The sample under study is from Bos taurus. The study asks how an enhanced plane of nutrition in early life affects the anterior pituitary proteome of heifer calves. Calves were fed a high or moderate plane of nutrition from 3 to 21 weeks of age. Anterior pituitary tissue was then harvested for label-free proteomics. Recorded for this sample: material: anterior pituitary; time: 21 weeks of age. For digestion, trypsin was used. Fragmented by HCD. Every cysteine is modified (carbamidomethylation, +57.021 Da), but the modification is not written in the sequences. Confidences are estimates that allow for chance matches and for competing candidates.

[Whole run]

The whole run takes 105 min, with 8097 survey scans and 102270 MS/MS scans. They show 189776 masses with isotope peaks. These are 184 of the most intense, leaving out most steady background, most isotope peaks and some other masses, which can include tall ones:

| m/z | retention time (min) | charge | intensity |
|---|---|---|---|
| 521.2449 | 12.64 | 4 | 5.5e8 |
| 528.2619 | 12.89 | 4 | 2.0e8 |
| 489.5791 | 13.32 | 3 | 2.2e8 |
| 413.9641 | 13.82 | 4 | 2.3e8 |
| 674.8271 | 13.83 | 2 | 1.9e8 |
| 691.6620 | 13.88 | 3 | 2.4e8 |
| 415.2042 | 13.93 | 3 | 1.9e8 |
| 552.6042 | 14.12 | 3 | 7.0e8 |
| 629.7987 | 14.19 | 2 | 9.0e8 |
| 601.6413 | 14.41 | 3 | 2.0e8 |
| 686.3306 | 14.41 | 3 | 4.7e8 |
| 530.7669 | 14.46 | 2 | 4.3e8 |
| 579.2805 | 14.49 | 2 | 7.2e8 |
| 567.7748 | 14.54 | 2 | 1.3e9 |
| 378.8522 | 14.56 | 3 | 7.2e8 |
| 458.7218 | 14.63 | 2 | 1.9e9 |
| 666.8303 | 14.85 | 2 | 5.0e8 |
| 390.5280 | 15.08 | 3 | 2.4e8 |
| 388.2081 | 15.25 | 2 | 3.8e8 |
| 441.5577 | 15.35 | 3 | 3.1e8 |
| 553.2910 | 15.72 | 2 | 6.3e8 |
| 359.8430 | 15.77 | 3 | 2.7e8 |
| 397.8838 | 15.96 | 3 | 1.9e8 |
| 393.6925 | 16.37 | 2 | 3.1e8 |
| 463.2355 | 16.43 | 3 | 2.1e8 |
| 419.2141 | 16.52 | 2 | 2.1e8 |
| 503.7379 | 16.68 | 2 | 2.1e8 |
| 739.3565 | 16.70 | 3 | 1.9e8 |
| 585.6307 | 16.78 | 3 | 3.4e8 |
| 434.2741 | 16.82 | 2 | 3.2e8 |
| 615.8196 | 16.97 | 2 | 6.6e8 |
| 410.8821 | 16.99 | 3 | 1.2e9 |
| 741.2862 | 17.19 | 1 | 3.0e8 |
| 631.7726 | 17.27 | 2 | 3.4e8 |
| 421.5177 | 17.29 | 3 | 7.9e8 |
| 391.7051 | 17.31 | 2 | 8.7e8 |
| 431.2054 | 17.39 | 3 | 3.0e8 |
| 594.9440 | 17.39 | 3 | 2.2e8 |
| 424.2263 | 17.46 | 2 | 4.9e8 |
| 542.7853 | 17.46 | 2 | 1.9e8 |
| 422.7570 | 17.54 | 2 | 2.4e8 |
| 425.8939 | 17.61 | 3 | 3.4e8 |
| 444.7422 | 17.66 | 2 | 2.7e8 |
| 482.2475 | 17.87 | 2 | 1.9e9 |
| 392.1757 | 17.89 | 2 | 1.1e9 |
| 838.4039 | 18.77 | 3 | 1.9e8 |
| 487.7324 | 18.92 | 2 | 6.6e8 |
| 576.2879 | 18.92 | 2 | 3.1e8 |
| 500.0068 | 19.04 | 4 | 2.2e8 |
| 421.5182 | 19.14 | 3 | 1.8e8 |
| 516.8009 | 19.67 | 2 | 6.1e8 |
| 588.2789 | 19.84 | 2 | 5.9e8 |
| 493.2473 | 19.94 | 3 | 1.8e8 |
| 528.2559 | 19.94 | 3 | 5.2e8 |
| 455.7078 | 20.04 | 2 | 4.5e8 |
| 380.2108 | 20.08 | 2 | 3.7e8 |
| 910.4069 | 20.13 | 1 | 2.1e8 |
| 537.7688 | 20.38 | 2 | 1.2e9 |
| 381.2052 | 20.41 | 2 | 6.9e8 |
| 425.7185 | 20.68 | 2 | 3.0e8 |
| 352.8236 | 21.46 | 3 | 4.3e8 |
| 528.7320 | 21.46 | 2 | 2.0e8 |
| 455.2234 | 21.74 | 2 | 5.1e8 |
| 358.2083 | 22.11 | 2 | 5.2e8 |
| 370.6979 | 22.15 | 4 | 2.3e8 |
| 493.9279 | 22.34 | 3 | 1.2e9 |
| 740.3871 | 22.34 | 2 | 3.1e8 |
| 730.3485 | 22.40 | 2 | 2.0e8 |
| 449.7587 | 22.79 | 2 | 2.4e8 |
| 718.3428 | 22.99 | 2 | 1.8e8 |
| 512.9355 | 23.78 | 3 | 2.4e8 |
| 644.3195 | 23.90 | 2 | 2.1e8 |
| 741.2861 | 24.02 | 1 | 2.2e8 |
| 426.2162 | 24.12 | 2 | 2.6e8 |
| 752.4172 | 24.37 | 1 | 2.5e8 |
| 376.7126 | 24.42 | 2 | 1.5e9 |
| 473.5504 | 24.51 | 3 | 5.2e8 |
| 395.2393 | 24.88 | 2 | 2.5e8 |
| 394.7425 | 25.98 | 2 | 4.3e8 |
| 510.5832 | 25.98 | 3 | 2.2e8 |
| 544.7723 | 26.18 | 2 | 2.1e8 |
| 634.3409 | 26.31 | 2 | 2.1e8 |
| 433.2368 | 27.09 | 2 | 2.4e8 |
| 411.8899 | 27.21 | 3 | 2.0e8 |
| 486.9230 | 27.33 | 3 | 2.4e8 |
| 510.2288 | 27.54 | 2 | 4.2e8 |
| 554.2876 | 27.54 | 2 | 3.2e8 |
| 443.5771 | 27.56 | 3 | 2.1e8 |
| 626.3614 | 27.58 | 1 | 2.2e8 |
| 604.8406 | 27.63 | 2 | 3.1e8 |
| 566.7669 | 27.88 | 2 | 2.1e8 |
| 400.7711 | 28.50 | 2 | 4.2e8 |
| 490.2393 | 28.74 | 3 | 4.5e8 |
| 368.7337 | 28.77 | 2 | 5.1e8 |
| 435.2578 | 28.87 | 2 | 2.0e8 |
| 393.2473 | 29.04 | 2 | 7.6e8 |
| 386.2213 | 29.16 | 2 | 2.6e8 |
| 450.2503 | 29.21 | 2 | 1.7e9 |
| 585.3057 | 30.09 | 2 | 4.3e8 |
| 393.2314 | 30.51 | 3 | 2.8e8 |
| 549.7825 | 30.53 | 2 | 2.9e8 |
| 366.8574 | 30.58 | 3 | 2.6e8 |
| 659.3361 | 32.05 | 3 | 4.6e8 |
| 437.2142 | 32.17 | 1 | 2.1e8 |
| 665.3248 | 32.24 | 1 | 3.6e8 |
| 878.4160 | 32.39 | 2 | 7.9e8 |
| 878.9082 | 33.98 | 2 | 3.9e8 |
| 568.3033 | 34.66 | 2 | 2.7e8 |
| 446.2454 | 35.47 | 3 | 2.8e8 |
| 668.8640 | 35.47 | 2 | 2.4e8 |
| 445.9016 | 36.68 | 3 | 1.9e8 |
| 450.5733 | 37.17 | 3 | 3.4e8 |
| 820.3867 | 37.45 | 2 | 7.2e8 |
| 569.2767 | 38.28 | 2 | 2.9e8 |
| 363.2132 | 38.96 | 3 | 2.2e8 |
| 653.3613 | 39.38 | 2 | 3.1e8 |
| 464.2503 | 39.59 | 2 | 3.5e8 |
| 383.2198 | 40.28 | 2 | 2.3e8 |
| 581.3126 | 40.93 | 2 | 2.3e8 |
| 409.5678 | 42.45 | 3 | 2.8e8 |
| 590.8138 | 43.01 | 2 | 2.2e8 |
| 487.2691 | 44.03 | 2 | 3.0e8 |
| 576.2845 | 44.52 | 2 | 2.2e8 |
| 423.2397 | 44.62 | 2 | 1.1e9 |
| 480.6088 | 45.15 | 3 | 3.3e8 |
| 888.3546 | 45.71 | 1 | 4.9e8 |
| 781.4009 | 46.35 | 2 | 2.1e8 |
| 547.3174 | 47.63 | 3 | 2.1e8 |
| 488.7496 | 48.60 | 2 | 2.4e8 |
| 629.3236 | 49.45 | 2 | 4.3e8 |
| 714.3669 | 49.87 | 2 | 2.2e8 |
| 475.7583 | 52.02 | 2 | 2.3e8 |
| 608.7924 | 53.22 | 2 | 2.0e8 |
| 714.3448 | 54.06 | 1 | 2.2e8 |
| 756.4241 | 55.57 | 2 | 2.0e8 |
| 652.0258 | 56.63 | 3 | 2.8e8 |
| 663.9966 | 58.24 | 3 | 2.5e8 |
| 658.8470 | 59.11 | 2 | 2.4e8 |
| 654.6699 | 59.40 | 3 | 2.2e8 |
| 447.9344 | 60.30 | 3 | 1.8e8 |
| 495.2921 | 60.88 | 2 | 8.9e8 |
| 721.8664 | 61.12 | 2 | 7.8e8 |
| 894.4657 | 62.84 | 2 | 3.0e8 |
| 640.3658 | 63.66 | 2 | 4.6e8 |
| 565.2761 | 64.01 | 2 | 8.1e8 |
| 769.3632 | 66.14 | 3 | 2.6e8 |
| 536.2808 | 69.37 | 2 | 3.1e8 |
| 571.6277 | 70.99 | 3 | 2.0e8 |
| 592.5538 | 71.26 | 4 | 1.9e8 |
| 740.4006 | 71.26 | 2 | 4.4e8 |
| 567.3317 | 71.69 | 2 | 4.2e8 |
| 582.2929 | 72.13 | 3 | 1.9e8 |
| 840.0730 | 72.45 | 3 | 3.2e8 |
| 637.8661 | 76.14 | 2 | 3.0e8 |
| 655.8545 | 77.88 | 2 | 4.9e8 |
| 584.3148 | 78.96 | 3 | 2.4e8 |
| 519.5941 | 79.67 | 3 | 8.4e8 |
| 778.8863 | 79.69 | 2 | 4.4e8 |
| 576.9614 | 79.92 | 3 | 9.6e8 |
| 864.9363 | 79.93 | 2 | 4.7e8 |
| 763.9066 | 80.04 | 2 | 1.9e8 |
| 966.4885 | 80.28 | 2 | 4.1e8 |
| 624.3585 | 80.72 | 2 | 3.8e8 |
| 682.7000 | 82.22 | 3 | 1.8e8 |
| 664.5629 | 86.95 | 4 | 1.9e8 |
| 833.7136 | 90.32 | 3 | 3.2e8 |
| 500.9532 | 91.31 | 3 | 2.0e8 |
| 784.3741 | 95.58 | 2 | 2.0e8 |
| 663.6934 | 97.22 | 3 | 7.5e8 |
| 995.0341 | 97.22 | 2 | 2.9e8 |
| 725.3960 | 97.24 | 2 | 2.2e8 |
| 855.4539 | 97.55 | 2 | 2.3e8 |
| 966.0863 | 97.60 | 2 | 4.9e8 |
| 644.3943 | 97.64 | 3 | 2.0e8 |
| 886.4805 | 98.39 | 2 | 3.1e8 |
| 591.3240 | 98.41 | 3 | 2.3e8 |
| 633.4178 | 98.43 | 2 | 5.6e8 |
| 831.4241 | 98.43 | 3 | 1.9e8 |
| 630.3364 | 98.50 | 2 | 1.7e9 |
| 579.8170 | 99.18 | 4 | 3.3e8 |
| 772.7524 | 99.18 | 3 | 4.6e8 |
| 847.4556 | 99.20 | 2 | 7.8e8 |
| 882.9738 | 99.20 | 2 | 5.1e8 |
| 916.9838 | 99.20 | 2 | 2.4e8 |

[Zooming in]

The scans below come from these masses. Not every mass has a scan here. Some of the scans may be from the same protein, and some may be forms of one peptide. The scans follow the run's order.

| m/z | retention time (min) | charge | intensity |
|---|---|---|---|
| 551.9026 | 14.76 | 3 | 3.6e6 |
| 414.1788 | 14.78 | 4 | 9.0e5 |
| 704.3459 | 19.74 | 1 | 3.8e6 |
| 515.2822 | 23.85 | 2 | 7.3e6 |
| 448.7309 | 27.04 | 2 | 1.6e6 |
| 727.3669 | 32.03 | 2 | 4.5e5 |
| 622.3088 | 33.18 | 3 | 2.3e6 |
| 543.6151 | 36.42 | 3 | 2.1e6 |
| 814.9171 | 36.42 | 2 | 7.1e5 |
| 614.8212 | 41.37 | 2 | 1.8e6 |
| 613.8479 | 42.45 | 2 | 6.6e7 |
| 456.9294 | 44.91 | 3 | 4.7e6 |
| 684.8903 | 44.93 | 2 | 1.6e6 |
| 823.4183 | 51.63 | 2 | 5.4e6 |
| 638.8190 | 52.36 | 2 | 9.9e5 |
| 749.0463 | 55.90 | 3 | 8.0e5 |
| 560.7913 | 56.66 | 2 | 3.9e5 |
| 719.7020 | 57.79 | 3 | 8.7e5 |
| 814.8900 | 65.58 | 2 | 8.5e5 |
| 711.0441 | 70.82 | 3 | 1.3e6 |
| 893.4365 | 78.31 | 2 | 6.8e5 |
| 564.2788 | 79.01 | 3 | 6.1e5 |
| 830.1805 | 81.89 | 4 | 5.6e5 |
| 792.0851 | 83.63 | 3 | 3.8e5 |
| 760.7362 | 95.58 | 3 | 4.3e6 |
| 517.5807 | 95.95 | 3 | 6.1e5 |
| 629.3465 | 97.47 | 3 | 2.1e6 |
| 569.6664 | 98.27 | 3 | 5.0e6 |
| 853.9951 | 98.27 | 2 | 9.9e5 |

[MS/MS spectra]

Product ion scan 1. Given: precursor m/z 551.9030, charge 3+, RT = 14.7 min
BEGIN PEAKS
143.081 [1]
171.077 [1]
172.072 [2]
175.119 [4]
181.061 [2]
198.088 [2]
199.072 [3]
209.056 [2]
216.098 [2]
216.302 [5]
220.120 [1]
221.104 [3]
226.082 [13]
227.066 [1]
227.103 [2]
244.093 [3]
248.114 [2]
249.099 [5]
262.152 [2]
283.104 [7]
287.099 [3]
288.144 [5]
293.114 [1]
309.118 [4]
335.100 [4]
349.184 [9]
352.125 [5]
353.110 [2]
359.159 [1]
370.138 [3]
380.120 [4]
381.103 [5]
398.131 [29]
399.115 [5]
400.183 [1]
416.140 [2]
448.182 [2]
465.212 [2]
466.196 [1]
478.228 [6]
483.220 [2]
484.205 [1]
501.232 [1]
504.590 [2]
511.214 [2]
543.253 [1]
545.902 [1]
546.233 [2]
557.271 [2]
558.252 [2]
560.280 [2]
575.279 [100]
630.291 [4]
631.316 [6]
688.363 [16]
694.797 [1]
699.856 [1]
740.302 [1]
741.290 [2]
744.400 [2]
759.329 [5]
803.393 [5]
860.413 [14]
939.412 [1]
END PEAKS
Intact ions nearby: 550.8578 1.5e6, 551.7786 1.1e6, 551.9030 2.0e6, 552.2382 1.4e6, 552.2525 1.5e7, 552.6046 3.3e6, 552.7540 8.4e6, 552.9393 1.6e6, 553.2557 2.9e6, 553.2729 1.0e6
Marked peaks:
175.119,y1
248.114,b2-H2O
249.099,b2-NH3
448.182,b7++
545.902,p-H2O+++
546.233,p-NH3+++
630.291,y4
694.797,y10++
740.302,b11++
741.290,b6-NH3
759.329,y5
Hits:
- QHYEAEHEYYER	strong
Source protein: EPM2A interacting protein 1 (EPM2AIP1, A0AAA9T2N9)
Further peaks fit a co-eluting peptide: ENGDLPESSR/2 at m/z 552.25, with b2 244.093, y2 262.152, y3 349.184, b4 416.140, y4 478.228, y5 575.279, y6 688.363, y7 803.393, y8 860.413

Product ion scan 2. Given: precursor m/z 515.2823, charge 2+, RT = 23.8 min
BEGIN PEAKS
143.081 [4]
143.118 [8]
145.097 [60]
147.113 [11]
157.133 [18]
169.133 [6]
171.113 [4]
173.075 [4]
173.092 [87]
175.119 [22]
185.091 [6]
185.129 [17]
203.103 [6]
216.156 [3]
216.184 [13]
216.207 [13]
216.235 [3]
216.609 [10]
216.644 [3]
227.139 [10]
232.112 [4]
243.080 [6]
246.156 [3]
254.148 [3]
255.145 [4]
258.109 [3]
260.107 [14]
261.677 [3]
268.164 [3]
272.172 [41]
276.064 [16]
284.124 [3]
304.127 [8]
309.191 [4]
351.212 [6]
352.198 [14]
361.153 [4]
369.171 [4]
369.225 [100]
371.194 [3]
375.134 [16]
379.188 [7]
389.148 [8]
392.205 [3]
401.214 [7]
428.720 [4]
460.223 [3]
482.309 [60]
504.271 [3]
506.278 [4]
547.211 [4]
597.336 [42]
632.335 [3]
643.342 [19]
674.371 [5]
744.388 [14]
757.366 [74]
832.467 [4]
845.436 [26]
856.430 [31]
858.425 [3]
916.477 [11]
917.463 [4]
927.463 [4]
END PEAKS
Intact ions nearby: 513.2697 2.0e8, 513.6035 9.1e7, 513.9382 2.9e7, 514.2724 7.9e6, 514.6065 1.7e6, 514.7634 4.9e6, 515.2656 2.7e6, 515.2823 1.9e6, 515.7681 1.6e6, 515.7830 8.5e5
Marked peaks:
157.133,a2
175.119,y1
185.129,b2
255.145,y2-NH3
268.164,b3-H2O
272.172,y2
401.214,y3
506.278,p-H2O++
643.342,y5
744.388,y6
845.436,y7
916.477,y8
Hits:
- IATTEIEPR	very strong
Source protein: EPM2A interacting protein 1 (EPM2AIP1, A0AAA9T2N9)
Further peaks fit a co-eluting peptide: TAVCDIPPR/2 at m/z 514.76, with b2 173.092, y3 369.225, y4 482.309, y5 597.336, y6 757.366, y7 856.430

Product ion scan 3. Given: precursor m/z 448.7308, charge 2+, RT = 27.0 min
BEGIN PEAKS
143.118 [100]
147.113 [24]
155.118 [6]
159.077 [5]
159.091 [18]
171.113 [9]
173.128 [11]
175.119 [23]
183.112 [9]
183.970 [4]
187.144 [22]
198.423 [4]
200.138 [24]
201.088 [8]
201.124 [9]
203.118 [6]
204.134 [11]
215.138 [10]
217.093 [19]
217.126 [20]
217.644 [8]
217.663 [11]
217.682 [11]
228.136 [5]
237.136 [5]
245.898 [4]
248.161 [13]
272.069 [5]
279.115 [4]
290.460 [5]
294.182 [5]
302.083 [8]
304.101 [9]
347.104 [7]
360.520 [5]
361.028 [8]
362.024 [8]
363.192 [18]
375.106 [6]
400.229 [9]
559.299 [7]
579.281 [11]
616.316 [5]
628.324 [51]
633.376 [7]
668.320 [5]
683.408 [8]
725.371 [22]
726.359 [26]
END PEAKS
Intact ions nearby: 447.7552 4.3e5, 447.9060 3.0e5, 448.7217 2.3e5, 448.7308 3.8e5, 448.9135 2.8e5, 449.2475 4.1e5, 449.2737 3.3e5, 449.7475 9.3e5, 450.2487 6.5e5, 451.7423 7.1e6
Marked peaks:
143.118,a2
147.113,y1
171.113,b2
248.161,y2
579.281,y5
Hits:
- AVFMAETK	weak
Source protein: Argininosuccinate lyase (ASL, Q3SZJ0), if the peptide is right

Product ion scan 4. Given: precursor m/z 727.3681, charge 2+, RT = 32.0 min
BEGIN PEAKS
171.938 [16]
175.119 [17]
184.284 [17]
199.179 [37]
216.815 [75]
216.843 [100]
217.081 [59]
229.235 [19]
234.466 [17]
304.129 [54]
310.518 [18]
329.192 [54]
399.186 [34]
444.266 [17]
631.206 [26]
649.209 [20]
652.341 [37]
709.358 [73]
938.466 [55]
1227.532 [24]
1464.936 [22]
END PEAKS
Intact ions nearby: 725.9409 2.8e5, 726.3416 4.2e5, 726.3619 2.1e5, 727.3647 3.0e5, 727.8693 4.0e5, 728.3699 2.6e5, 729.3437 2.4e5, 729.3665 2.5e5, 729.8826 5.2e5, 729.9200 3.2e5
Marked peaks:
175.119,y1
217.081,b2
329.192,y3
399.186,b4-H2O
652.341,y6
709.358,y7
938.466,y9
Hits:
- SELSVTQGPPEPGR	strong
Source protein: Leucine zipper protein 1 (LUZP1, A0A3Q1LIG4)

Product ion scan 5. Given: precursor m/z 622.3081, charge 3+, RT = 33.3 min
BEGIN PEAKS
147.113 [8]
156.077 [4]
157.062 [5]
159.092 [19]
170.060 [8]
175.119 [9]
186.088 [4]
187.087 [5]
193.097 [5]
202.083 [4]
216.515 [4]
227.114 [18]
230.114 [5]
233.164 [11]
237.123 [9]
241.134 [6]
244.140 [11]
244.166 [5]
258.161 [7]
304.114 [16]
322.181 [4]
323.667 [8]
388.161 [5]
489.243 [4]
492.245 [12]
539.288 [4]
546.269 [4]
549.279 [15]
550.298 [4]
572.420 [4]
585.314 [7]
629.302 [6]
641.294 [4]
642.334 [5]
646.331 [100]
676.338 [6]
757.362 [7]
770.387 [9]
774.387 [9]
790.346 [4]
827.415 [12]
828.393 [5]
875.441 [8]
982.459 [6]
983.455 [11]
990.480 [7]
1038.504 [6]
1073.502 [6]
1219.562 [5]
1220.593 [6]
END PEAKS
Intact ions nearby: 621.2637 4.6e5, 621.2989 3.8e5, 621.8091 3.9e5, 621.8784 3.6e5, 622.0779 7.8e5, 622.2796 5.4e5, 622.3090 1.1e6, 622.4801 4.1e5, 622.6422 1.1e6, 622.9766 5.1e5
Marked peaks:
175.119,y1
186.088,int. GQ
227.114,b2-NH3
230.114,int. TQ
244.140,b2
323.667,y6++
546.269,b10++
549.279,y5
585.314,b5
629.302,y6-NH3
642.334,b6
646.331,y6
757.362,y7-NH3
770.387,b7
774.387,y7
827.415,b8
875.441,y8
990.480,b9
1038.504,y9
1073.502,b10-H2O
1219.562,b11
Hits:
- SRPPFGQGYTQPGPGYR	very strong
Source protein: Trafficking from ER to golgi regulator (TFG, A0A3Q1LKM6)

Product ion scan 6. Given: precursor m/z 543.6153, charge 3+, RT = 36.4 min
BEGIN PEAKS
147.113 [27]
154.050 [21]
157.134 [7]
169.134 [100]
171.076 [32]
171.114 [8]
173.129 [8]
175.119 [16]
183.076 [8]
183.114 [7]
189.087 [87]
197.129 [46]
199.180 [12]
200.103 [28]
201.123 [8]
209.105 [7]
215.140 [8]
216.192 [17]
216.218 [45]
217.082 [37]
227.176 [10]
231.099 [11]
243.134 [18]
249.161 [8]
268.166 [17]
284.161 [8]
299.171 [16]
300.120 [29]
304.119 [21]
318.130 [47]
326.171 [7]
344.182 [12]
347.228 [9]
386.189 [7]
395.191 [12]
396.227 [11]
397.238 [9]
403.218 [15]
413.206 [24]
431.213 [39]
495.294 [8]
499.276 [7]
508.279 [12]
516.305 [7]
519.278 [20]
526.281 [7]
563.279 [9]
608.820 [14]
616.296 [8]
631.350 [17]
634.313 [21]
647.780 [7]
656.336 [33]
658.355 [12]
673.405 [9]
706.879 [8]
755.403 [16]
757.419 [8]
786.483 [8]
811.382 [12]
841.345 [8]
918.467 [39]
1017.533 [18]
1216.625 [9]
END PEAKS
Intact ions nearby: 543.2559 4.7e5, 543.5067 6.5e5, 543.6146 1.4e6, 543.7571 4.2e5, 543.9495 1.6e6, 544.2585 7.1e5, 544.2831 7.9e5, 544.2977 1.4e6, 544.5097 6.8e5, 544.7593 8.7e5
Marked peaks:
147.113,y1
189.087,a2
217.082,b2
268.166,int. PVA
299.171,int. VAQ
326.171,int. EPV
347.228,y3
395.191,b4-H2O
413.206,b4
495.294,int. PVAQV
519.278,y5
608.820,y11++
656.336,y6
658.355,y12++
706.879,y13++
755.403,y7
918.467,y8
1017.533,y9
1216.625,y11
Hits:
- SEPVAQVYVHGDSLK	very strong
Source protein: Long-chain-fatty-acid--CoA ligase (ACSL6, A0A3Q1NEA4)

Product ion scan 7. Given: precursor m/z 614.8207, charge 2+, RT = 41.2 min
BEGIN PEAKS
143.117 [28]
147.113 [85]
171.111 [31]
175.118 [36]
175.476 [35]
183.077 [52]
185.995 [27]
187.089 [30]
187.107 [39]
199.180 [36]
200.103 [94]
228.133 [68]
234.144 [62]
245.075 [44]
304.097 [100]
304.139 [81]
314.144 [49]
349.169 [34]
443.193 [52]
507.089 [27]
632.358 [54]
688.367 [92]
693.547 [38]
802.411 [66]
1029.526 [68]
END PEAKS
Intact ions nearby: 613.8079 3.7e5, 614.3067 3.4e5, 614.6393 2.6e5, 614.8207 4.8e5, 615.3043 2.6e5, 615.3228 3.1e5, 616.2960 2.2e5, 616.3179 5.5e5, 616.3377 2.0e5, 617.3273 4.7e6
Marked peaks:
147.113,y1
183.077,b2-NH3
200.103,b2
314.144,b3
443.193,int. PMVD
688.367,y6
802.411,y7
1029.526,y9
Hits:
- AQNLNPMVDVK	very strong
Source protein: SUMO-activating enzyme subunit 1 (SAE1, A2VE14)

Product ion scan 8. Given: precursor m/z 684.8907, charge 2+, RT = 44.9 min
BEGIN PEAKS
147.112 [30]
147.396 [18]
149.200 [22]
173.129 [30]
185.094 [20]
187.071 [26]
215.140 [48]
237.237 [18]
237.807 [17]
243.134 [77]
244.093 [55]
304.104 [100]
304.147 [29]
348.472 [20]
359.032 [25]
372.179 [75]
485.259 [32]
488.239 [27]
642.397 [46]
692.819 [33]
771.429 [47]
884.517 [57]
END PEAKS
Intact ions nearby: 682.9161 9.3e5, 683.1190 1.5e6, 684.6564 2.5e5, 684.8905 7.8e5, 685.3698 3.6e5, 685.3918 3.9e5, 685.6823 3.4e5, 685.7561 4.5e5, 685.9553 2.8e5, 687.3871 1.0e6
Marked peaks:
147.112,y1
215.140,a2
243.134,b2
372.179,b3
485.259,b4
642.397,y5
771.429,y6
884.517,y7
Hits:
- IEEIIEPLREK	very strong
Source protein: UDP-glucuronic acid decarboxylase 1 (UXS1, E1BMI4)

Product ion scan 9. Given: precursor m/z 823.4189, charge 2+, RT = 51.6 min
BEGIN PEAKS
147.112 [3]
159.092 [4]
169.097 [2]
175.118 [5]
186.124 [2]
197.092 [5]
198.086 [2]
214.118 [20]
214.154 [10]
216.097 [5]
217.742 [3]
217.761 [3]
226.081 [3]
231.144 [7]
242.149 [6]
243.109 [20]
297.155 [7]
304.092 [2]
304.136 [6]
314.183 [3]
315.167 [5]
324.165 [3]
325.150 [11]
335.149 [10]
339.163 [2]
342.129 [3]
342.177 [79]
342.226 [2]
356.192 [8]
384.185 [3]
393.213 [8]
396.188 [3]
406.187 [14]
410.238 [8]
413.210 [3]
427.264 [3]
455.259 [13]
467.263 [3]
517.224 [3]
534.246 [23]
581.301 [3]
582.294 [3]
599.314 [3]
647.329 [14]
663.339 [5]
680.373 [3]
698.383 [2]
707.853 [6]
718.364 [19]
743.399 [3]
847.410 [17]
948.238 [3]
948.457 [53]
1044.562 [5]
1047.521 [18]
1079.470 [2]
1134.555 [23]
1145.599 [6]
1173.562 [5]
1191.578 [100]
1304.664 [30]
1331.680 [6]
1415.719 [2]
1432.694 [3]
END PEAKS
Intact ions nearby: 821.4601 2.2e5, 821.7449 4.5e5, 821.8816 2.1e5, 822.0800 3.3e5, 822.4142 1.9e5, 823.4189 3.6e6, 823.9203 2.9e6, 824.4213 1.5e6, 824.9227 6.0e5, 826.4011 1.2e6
Marked peaks:
175.118,y1
186.124,a2
197.092,b2-NH3
214.118,b2
214.154,int. QI-CO
242.149,int. QI
243.109,int. NQ
314.183,a3
324.165,b3-H2O
325.150,b3-NH3
335.149,y2
342.177,b3
356.192,int. NQI
406.187,y3
427.264,a4
455.259,b4
534.246,y4
581.301,b6-H2O
599.314,b6
647.329,y5
680.373,b7-H2O
698.383,b7
707.853,y13-H2O++
718.364,y6
847.410,y7
948.457,y8
1047.521,y9
1134.555,y10
1173.562,y11-H2O
1191.578,y11
1304.664,y12
Hits:
- VNQIGSVTEAIQACR	very strong
Source protein: phosphopyruvate hydratase (ENO2, A6QR19)

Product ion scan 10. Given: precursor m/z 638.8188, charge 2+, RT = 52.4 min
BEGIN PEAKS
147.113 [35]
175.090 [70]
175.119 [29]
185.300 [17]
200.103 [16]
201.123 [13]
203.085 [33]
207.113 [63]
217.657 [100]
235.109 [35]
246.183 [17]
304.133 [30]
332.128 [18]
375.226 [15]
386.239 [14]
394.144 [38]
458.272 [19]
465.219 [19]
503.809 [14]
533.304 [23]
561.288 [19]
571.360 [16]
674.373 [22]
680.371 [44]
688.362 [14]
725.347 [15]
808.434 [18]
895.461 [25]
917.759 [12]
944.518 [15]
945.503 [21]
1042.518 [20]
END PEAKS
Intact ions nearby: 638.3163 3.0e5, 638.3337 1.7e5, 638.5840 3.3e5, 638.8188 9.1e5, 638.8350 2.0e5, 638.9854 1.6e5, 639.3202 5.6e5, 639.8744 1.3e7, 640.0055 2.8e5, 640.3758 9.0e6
Marked peaks:
175.119,y1
207.113,a2
235.109,b2
458.272,y4-H2O
533.304,y5
680.371,y6
808.434,y7
895.461,y8
1042.518,y9
Hits:
- AYFSQFGTVTR	very strong
Source protein: MKI67 FHA domain-interacting nucleolar phosphoprotein (NIFK, Q3SZM1)

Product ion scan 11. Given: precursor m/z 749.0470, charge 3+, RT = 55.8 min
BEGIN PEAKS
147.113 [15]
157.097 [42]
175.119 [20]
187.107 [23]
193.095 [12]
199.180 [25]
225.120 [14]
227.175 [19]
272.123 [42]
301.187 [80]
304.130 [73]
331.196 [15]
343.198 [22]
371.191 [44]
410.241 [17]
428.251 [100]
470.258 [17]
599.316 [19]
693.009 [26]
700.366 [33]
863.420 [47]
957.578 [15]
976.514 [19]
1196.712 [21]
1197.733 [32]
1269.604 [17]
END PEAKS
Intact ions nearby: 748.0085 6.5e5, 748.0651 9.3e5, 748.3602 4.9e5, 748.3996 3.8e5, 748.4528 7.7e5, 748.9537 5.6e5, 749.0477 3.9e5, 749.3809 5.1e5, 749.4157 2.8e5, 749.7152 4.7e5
Marked peaks:
147.113,y1
157.097,b2
272.123,b3
331.196,y3
343.198,a4
371.191,b4
410.241,y4-H2O
428.251,y4
470.258,b5
599.316,y6
700.366,y7
863.420,y8
976.514,y9
1269.604,b13
Hits:
- GVDVVVGGHSNTFLYTGNPPSK	very strong
Source protein: 5'-nucleotidase (NT5E, Q05927)

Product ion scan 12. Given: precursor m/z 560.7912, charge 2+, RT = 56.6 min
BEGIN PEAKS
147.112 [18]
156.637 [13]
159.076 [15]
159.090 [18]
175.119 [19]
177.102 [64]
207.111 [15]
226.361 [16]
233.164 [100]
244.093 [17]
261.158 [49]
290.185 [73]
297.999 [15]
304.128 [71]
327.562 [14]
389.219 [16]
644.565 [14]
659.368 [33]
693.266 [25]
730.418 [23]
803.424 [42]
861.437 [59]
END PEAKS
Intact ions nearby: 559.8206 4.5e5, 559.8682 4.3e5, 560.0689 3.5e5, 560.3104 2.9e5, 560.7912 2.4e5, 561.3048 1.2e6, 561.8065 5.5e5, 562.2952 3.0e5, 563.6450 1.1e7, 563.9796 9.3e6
Marked peaks: none made
Hits: unidentified

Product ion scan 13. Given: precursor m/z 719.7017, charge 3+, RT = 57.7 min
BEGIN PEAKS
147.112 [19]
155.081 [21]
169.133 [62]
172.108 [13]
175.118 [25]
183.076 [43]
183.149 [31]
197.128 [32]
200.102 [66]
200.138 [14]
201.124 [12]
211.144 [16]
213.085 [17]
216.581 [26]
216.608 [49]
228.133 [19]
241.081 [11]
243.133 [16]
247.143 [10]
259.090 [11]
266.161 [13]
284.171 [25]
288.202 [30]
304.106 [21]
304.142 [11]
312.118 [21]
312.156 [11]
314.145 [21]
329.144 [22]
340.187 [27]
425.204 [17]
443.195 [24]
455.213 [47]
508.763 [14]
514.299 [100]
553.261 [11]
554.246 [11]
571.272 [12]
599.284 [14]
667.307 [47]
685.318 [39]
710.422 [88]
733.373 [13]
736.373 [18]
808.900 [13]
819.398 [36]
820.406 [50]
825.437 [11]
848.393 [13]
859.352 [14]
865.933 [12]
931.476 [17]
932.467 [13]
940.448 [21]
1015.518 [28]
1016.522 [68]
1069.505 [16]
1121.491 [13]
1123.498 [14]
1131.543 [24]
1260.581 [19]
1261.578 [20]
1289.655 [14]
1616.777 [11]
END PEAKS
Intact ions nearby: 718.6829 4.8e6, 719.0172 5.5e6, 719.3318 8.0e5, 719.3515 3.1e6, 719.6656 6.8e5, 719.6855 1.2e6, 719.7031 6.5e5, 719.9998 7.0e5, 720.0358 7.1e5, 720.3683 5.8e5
Compared with scan 7, the neutral mass is about 928.46 Da heavier. Shared peaks include that scan's b2, b3 and y1.
Marked peaks:
147.112,y1
172.108,a2
183.076,b2-NH3
200.102,b2
314.145,b3
733.373,y6
819.398,b15-NH3++
848.393,y7
865.933,y15++
932.467,b17-H2O++
1289.655,y11
Hits:
- AQNLNPMVDVKVDTENIEK	strong
Source protein: SUMO-activating enzyme subunit 1 (SAE1, A2VE14)
Further peaks fit a co-eluting peptide: QAEIENPLEDPVTGDYVHK/3 at m/z 718.68, with y2 284.171, b3 329.144, b5 571.272, b6 685.318, y9 1015.518

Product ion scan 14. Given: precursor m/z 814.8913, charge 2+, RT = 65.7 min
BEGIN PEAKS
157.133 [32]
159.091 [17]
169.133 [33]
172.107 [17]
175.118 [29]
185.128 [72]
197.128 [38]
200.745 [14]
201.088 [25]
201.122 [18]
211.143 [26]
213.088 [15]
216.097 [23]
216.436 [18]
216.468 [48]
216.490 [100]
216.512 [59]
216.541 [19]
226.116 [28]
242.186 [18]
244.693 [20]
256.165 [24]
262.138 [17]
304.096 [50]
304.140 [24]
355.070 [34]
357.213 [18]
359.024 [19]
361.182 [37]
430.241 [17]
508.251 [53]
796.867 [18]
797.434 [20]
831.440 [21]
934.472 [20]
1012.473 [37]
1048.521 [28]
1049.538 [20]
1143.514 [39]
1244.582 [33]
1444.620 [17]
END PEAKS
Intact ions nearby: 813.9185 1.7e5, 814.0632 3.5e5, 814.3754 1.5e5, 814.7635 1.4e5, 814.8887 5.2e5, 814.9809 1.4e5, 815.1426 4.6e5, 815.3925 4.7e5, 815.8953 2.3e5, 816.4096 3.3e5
Marked peaks:
157.133,a2
175.118,y1
185.128,b2
256.165,b3
361.182,y3
508.251,y4
1012.473,y8
1143.514,y9
1244.582,y10
Hits:
- IAAETMNNYLFGER	very strong
Source protein: MKI67 FHA domain-interacting nucleolar phosphoprotein (NIFK, Q3SZM1)

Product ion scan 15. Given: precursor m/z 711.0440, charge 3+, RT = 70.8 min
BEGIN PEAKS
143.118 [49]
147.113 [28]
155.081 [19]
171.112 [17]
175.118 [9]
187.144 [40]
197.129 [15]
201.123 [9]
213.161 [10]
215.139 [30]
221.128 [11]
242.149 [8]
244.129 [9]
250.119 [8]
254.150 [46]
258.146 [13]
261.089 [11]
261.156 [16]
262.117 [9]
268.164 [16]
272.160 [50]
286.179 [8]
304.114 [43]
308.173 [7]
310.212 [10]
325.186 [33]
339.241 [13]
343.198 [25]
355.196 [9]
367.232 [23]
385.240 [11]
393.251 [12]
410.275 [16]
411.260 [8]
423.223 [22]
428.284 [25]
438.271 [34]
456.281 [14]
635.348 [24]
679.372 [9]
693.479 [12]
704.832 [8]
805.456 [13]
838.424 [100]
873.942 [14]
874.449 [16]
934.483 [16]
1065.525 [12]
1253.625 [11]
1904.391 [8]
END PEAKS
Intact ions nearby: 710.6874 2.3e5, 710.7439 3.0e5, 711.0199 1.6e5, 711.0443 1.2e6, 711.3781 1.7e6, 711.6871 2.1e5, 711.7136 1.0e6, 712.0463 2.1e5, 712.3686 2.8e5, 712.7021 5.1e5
Marked peaks:
143.118,a2
147.113,y1
155.081,int. PG
171.112,b2
187.144,int. LT-CO
197.129,int. LT-H2O
201.123,int. LS
215.139,int. LT
254.150,b3-H2O
258.146,y2-H2O
268.164,int. PGL
272.160,b3
355.196,int. PGLS
367.232,b4-H2O
385.240,b4
423.223,y3
428.284,a5
438.271,b5-H2O
456.281,b5
838.424,y16++
873.942,y17++
874.449,y17++ iso1
Hits:
- GLTLAPGLSPARPAFGSDFEK	strong
Source protein: Interferon regulatory factor 2 binding protein 1 (IRF2BP1, A0AAA9SD49)

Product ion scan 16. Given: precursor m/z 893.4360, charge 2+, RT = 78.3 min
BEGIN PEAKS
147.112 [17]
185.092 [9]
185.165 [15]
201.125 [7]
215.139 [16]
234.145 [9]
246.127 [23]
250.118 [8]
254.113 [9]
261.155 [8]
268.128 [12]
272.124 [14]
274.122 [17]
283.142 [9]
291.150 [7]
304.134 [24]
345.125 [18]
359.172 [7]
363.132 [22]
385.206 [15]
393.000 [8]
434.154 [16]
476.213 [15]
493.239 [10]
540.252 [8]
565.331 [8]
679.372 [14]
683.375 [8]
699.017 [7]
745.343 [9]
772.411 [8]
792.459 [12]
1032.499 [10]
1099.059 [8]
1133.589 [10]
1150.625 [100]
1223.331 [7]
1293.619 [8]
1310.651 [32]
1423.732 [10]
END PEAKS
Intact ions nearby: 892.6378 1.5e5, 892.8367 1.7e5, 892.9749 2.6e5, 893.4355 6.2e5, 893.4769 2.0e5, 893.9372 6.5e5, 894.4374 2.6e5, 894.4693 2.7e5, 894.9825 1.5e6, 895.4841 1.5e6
Marked peaks:
147.112,y1
185.092,b2-H2O
246.127,int. CL-CO
274.122,int. CL
345.125,b3-H2O
359.172,int. PNF
363.132,b3
434.154,int. CLC
476.213,b4
565.331,y5
679.372,y6
792.459,y7
1133.589,y10-NH3
1150.625,y10
1293.619,y11-NH3
1310.651,y11
1423.732,y12
Hits:
- TTCLCPNFINTGFIK	very strong
Source protein: Estradiol 17-beta-dehydrogenase 11 (HSD17B11, Q2KIS5)

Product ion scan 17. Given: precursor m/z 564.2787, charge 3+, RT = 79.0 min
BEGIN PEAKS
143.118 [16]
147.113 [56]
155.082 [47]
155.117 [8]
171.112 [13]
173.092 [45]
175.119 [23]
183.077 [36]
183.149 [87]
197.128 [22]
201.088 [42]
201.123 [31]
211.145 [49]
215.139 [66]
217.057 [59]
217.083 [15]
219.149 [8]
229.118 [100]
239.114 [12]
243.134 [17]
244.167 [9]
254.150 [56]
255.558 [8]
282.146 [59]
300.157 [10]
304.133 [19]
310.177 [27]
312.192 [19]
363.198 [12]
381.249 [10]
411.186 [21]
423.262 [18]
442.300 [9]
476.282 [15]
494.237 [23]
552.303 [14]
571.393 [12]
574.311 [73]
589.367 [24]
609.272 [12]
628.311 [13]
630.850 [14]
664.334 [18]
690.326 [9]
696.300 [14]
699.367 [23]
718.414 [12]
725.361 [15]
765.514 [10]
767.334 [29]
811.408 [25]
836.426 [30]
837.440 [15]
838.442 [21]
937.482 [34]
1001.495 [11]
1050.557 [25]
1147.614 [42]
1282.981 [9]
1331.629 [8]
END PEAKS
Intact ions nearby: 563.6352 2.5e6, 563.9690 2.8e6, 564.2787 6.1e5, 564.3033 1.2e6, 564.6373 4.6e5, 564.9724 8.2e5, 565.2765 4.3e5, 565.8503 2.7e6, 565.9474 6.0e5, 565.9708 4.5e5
Marked peaks:
175.119,y1
239.114,a2
363.198,y3
494.237,b4
609.272,y5
664.334,b6
696.300,y6
767.334,y7
811.408,b7
Hits:
- HENILGFIASDMTSR	strong
Source protein: Activin receptor type-1 (ACVR1, Q28041)
Further peaks fit a co-eluting peptide: EAVELPLTHFELYK/3 at m/z 563.63, with y1 147.113, b2 201.088, b3 300.157, y2 310.177, y3 423.262, y4 552.303, y5 699.367, y6 836.426, y7 937.482, y8 1050.557, y9 1147.614

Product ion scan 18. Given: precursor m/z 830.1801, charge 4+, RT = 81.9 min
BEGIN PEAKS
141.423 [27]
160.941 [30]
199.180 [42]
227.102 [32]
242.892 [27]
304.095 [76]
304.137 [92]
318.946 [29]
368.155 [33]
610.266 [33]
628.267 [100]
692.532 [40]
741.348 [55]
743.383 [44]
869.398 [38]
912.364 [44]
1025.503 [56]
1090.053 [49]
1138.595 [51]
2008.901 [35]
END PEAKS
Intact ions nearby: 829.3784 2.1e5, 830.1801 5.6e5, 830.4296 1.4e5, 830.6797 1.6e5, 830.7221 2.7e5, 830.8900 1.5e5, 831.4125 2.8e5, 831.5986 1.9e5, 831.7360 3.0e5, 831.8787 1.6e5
Marked peaks:
610.266,b6-H2O
628.267,b6
741.348,b7
869.398,b8
1025.503,b10
1138.595,b11
Hits:
- HTSTSNIQVGLPELASVSNHVSSPFELSIHK picked at isotope +2	weak
- HTSTSNIQVGLPELASVSN(deam)HVSSPFELSIHK picked at isotope +1	very weak
Source protein: Leucine zipper protein 1 (LUZP1, A0A3Q1LIG4), if the peptide is right

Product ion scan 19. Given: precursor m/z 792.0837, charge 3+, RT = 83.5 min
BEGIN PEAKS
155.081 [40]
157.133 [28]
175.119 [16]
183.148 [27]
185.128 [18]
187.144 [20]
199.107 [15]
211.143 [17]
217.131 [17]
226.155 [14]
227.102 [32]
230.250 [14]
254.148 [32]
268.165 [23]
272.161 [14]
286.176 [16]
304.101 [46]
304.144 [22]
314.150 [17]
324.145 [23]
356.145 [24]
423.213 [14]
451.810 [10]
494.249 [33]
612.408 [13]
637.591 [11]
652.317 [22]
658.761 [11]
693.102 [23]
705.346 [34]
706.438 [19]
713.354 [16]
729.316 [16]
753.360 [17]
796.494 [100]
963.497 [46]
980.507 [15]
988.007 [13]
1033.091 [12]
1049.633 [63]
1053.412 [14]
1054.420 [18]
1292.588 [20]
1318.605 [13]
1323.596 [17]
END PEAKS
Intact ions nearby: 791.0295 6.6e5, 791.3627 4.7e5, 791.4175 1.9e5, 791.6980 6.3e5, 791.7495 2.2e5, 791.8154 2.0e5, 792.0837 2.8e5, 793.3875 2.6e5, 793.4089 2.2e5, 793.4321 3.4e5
Marked peaks:
254.148,int. PGV
268.165,int. VAP
324.145,b2
423.213,b3
494.249,b4
612.408,y6
705.346,b7
796.494,y8
1049.633,y11
Hits:
- HWVAPGGPFSADTPGVPSPIAALK picked at isotope +2	strong
Source protein: Interferon regulatory factor 2 binding protein 1 (IRF2BP1, A0AAA9SD49)

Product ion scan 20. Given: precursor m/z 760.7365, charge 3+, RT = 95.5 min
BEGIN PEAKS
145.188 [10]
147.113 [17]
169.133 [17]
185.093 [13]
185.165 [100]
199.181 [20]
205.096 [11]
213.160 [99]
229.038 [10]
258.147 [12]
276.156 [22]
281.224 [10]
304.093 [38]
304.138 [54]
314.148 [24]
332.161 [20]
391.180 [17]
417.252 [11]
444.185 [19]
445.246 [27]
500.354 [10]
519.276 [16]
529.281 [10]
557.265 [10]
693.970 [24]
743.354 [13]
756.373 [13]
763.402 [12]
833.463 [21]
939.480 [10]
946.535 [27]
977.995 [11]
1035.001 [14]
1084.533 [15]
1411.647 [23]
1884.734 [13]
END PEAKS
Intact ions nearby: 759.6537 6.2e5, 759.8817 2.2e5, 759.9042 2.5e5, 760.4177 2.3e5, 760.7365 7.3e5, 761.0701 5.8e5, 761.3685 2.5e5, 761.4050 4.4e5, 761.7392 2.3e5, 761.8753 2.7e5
Marked peaks:
147.113,y1
185.093,int. PS
185.165,a2
205.096,int. GF
213.160,b2
258.147,y2-H2O
276.156,y2
314.148,int. PSF-H2O
332.161,int. PSF
391.180,y3
445.246,int. LPSF
519.276,y4
763.402,y6
977.995,y18++
1411.647,y13
Hits:
- VILPSFLVSGGDGFQMIKDEK	strong
Source protein: 5'-nucleotidase (NT5E, Q05927)

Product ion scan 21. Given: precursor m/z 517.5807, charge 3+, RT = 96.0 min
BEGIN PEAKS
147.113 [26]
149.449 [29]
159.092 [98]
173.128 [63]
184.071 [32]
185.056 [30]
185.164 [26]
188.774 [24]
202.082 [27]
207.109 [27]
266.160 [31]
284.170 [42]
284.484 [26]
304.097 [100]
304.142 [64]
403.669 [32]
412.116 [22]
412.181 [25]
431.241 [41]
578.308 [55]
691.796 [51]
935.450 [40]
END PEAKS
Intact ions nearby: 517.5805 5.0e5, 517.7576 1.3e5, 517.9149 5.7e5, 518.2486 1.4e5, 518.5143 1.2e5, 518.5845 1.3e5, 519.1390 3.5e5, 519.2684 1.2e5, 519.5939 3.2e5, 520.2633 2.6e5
Marked peaks:
147.113,y1
159.092,immonium W
202.082,a2
266.160,y2-H2O
284.170,y2
412.181,b4-H2O
431.241,y3
578.308,y4
935.450,y7
Hits:
- NDSIWDELFFHK	strong
Source protein: Long-chain-fatty-acid--CoA ligase (ACSL6, A0A3Q1NEA4)

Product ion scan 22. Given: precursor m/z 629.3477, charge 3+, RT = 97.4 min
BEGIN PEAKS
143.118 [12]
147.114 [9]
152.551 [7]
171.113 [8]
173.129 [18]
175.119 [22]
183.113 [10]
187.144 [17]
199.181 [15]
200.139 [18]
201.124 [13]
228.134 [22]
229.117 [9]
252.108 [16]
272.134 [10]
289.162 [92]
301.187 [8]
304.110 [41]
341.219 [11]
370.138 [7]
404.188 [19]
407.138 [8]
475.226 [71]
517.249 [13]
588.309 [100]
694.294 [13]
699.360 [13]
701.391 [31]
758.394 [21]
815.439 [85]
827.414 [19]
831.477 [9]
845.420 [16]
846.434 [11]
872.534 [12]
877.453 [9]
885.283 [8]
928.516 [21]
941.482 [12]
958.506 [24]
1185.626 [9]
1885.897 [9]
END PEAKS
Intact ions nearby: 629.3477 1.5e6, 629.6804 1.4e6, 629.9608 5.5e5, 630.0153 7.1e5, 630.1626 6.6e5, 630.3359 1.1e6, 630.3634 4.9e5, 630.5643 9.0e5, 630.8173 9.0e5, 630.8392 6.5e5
Marked peaks:
173.129,int. SL-CO
175.119,y1
183.113,int. SL-H2O
200.139,int. LN-CO
201.124,int. SL
228.134,int. LN
252.108,b3
272.134,y2-NH3
289.162,y2
341.219,int. LLN
404.188,y3
475.226,y4
517.249,b6
588.309,y5
701.391,y6
758.394,b8
815.439,y7
827.414,b9-H2O
845.420,b9
928.516,y8
941.482,b10-NH3
958.506,b10
1185.626,b12
Hits:
- GGHPPAIQSLLNLLADNR	very strong
Source protein: Nuclear receptor coactivator 5 (NCOA5, A0A3Q1M1S1)

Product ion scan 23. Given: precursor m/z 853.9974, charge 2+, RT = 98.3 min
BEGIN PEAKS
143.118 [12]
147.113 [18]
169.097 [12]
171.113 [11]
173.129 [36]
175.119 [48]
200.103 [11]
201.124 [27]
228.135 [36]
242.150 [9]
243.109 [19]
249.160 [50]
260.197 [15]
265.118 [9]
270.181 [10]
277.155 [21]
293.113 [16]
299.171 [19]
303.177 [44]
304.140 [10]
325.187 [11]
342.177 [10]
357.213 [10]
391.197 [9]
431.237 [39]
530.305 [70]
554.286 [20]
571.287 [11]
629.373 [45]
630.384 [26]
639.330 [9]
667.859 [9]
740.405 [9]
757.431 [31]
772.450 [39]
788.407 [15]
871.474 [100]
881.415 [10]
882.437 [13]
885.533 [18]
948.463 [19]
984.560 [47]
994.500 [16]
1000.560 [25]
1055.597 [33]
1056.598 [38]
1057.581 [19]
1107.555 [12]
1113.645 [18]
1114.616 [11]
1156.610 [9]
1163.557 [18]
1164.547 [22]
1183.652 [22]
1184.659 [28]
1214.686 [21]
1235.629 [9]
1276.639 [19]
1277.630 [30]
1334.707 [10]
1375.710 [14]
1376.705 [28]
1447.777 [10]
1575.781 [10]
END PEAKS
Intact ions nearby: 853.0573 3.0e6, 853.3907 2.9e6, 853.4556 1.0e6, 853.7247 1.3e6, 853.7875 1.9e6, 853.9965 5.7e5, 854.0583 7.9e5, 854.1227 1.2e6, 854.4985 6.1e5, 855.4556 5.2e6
Marked peaks:
147.113,y1
260.197,y2
342.177,b3-NH3
554.286,b9++
571.287,b5
667.859,b11++
881.415,b7
994.500,b8
1235.629,b10
1334.707,b11
1447.777,b12
Hits:
- RTTPDYFLLQVLLK	strong
Source protein: SUMO-activating enzyme subunit 1 (SAE1, A2VE14)
Further peaks fit a co-eluting peptide: YLNSFSHVGTGIVQAINQVVQGAR/3 at m/z 853.45, with y1 175.119, b2 277.155, y3 303.177, b3 391.197, y4 431.237, y5 530.305, y6 629.373, y7 757.431, y8 871.474, b8 948.463, y9 984.560, y10 1055.597, y11 1183.652, b12 1276.639

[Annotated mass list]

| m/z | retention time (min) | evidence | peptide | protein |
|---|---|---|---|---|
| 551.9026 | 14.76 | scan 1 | QHYEAEHEYYER | EPM2AIP1 |
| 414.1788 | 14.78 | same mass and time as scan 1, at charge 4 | QHYEAEHEYYER | EPM2AIP1 |
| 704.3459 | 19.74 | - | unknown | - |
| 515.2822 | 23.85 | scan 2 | IATTEIEPR | EPM2AIP1 |
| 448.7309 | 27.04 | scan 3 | AVFMAETK (uncertain) | ASL, if the peptide is right |
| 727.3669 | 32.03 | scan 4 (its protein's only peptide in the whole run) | SELSVTQGPPEPGR | LUZP1 (rests on one peptide) |
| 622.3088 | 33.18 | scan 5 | SRPPFGQGYTQPGPGYR | TFG |
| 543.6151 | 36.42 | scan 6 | SEPVAQVYVHGDSLK | ACSL6 |
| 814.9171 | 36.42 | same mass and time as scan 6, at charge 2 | SEPVAQVYVHGDSLK | ACSL6 |
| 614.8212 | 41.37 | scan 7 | AQNLNPMVDVK | SAE1 |
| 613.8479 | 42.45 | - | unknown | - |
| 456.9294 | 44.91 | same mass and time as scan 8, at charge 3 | IEEIIEPLREK | UXS1 |
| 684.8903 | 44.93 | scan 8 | IEEIIEPLREK | UXS1 |
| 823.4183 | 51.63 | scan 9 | VNQIGSVTEAIQACR | ENO2 |
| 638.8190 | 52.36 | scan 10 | AYFSQFGTVTR | NIFK |
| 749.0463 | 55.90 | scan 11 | GVDVVVGGHSNTFLYTGNPPSK | NT5E |
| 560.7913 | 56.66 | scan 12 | unknown | - |
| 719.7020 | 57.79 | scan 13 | AQNLNPMVDVKVDTENIEK | SAE1 |
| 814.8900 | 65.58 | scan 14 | IAAETMNNYLFGER | NIFK |
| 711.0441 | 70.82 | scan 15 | GLTLAPGLSPARPAFGSDFEK | IRF2BP1 |
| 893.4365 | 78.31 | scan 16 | TTCLCPNFINTGFIK | HSD17B11 |
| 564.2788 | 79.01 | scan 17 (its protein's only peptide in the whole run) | HENILGFIASDMTSR | ACVR1 (rests on one peptide) |
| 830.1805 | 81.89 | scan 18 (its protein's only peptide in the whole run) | HTSTSNIQVGLPELASVSNHVSSPFELSIHK picked at isotope +2 (only a guess) | LUZP1, if the peptide is right (rests on one peptide) |
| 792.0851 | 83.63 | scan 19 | HWVAPGGPFSADTPGVPSPIAALK picked at isotope +2 | IRF2BP1 |
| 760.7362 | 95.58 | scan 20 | VILPSFLVSGGDGFQMIKDEK | NT5E |
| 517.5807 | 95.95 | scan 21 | NDSIWDELFFHK | ACSL6 |
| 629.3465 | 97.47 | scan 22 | GGHPPAIQSLLNLLADNR | NCOA5 |
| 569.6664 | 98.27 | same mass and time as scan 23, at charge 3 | RTTPDYFLLQVLLK | SAE1 |
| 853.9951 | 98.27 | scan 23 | RTTPDYFLLQVLLK | SAE1 |

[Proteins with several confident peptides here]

- Scans 1 and 2: 2 peptides of EPM2A interacting protein 1 (EPM2AIP1, A0AAA9T2N9). These scans cover residues 56-67 and 587-595 of its 608 residues.
- Scans 6 and 21: 2 peptides of Long-chain-fatty-acid--CoA ligase (ACSL6, A0A3Q1NEA4). These scans cover residues 433-444 and 673-687 of its 790 residues.
- Scans 7, 13 and 23: 3 peptides of SUMO-activating enzyme subunit 1 (SAE1, A2VE14). These scans cover residues 99-117 and 235-248 of its 346 residues.
- Scans 10 and 14: 2 peptides of MKI67 FHA domain-interacting nucleolar phosphoprotein (NIFK, Q3SZM1). These scans cover residues 63-73 and 101-114 of its 296 residues.
- Scans 11 and 20: 2 peptides of 5'-nucleotidase (NT5E, Q05927). These scans cover residues 235-256 and 495-515 of its 574 residues.
- Scans 15 and 19: 2 peptides of Interferon regulatory factor 2 binding protein 1 (IRF2BP1, A0AAA9SD49). These scans cover residues 361-381 and 587-610 of its 767 residues.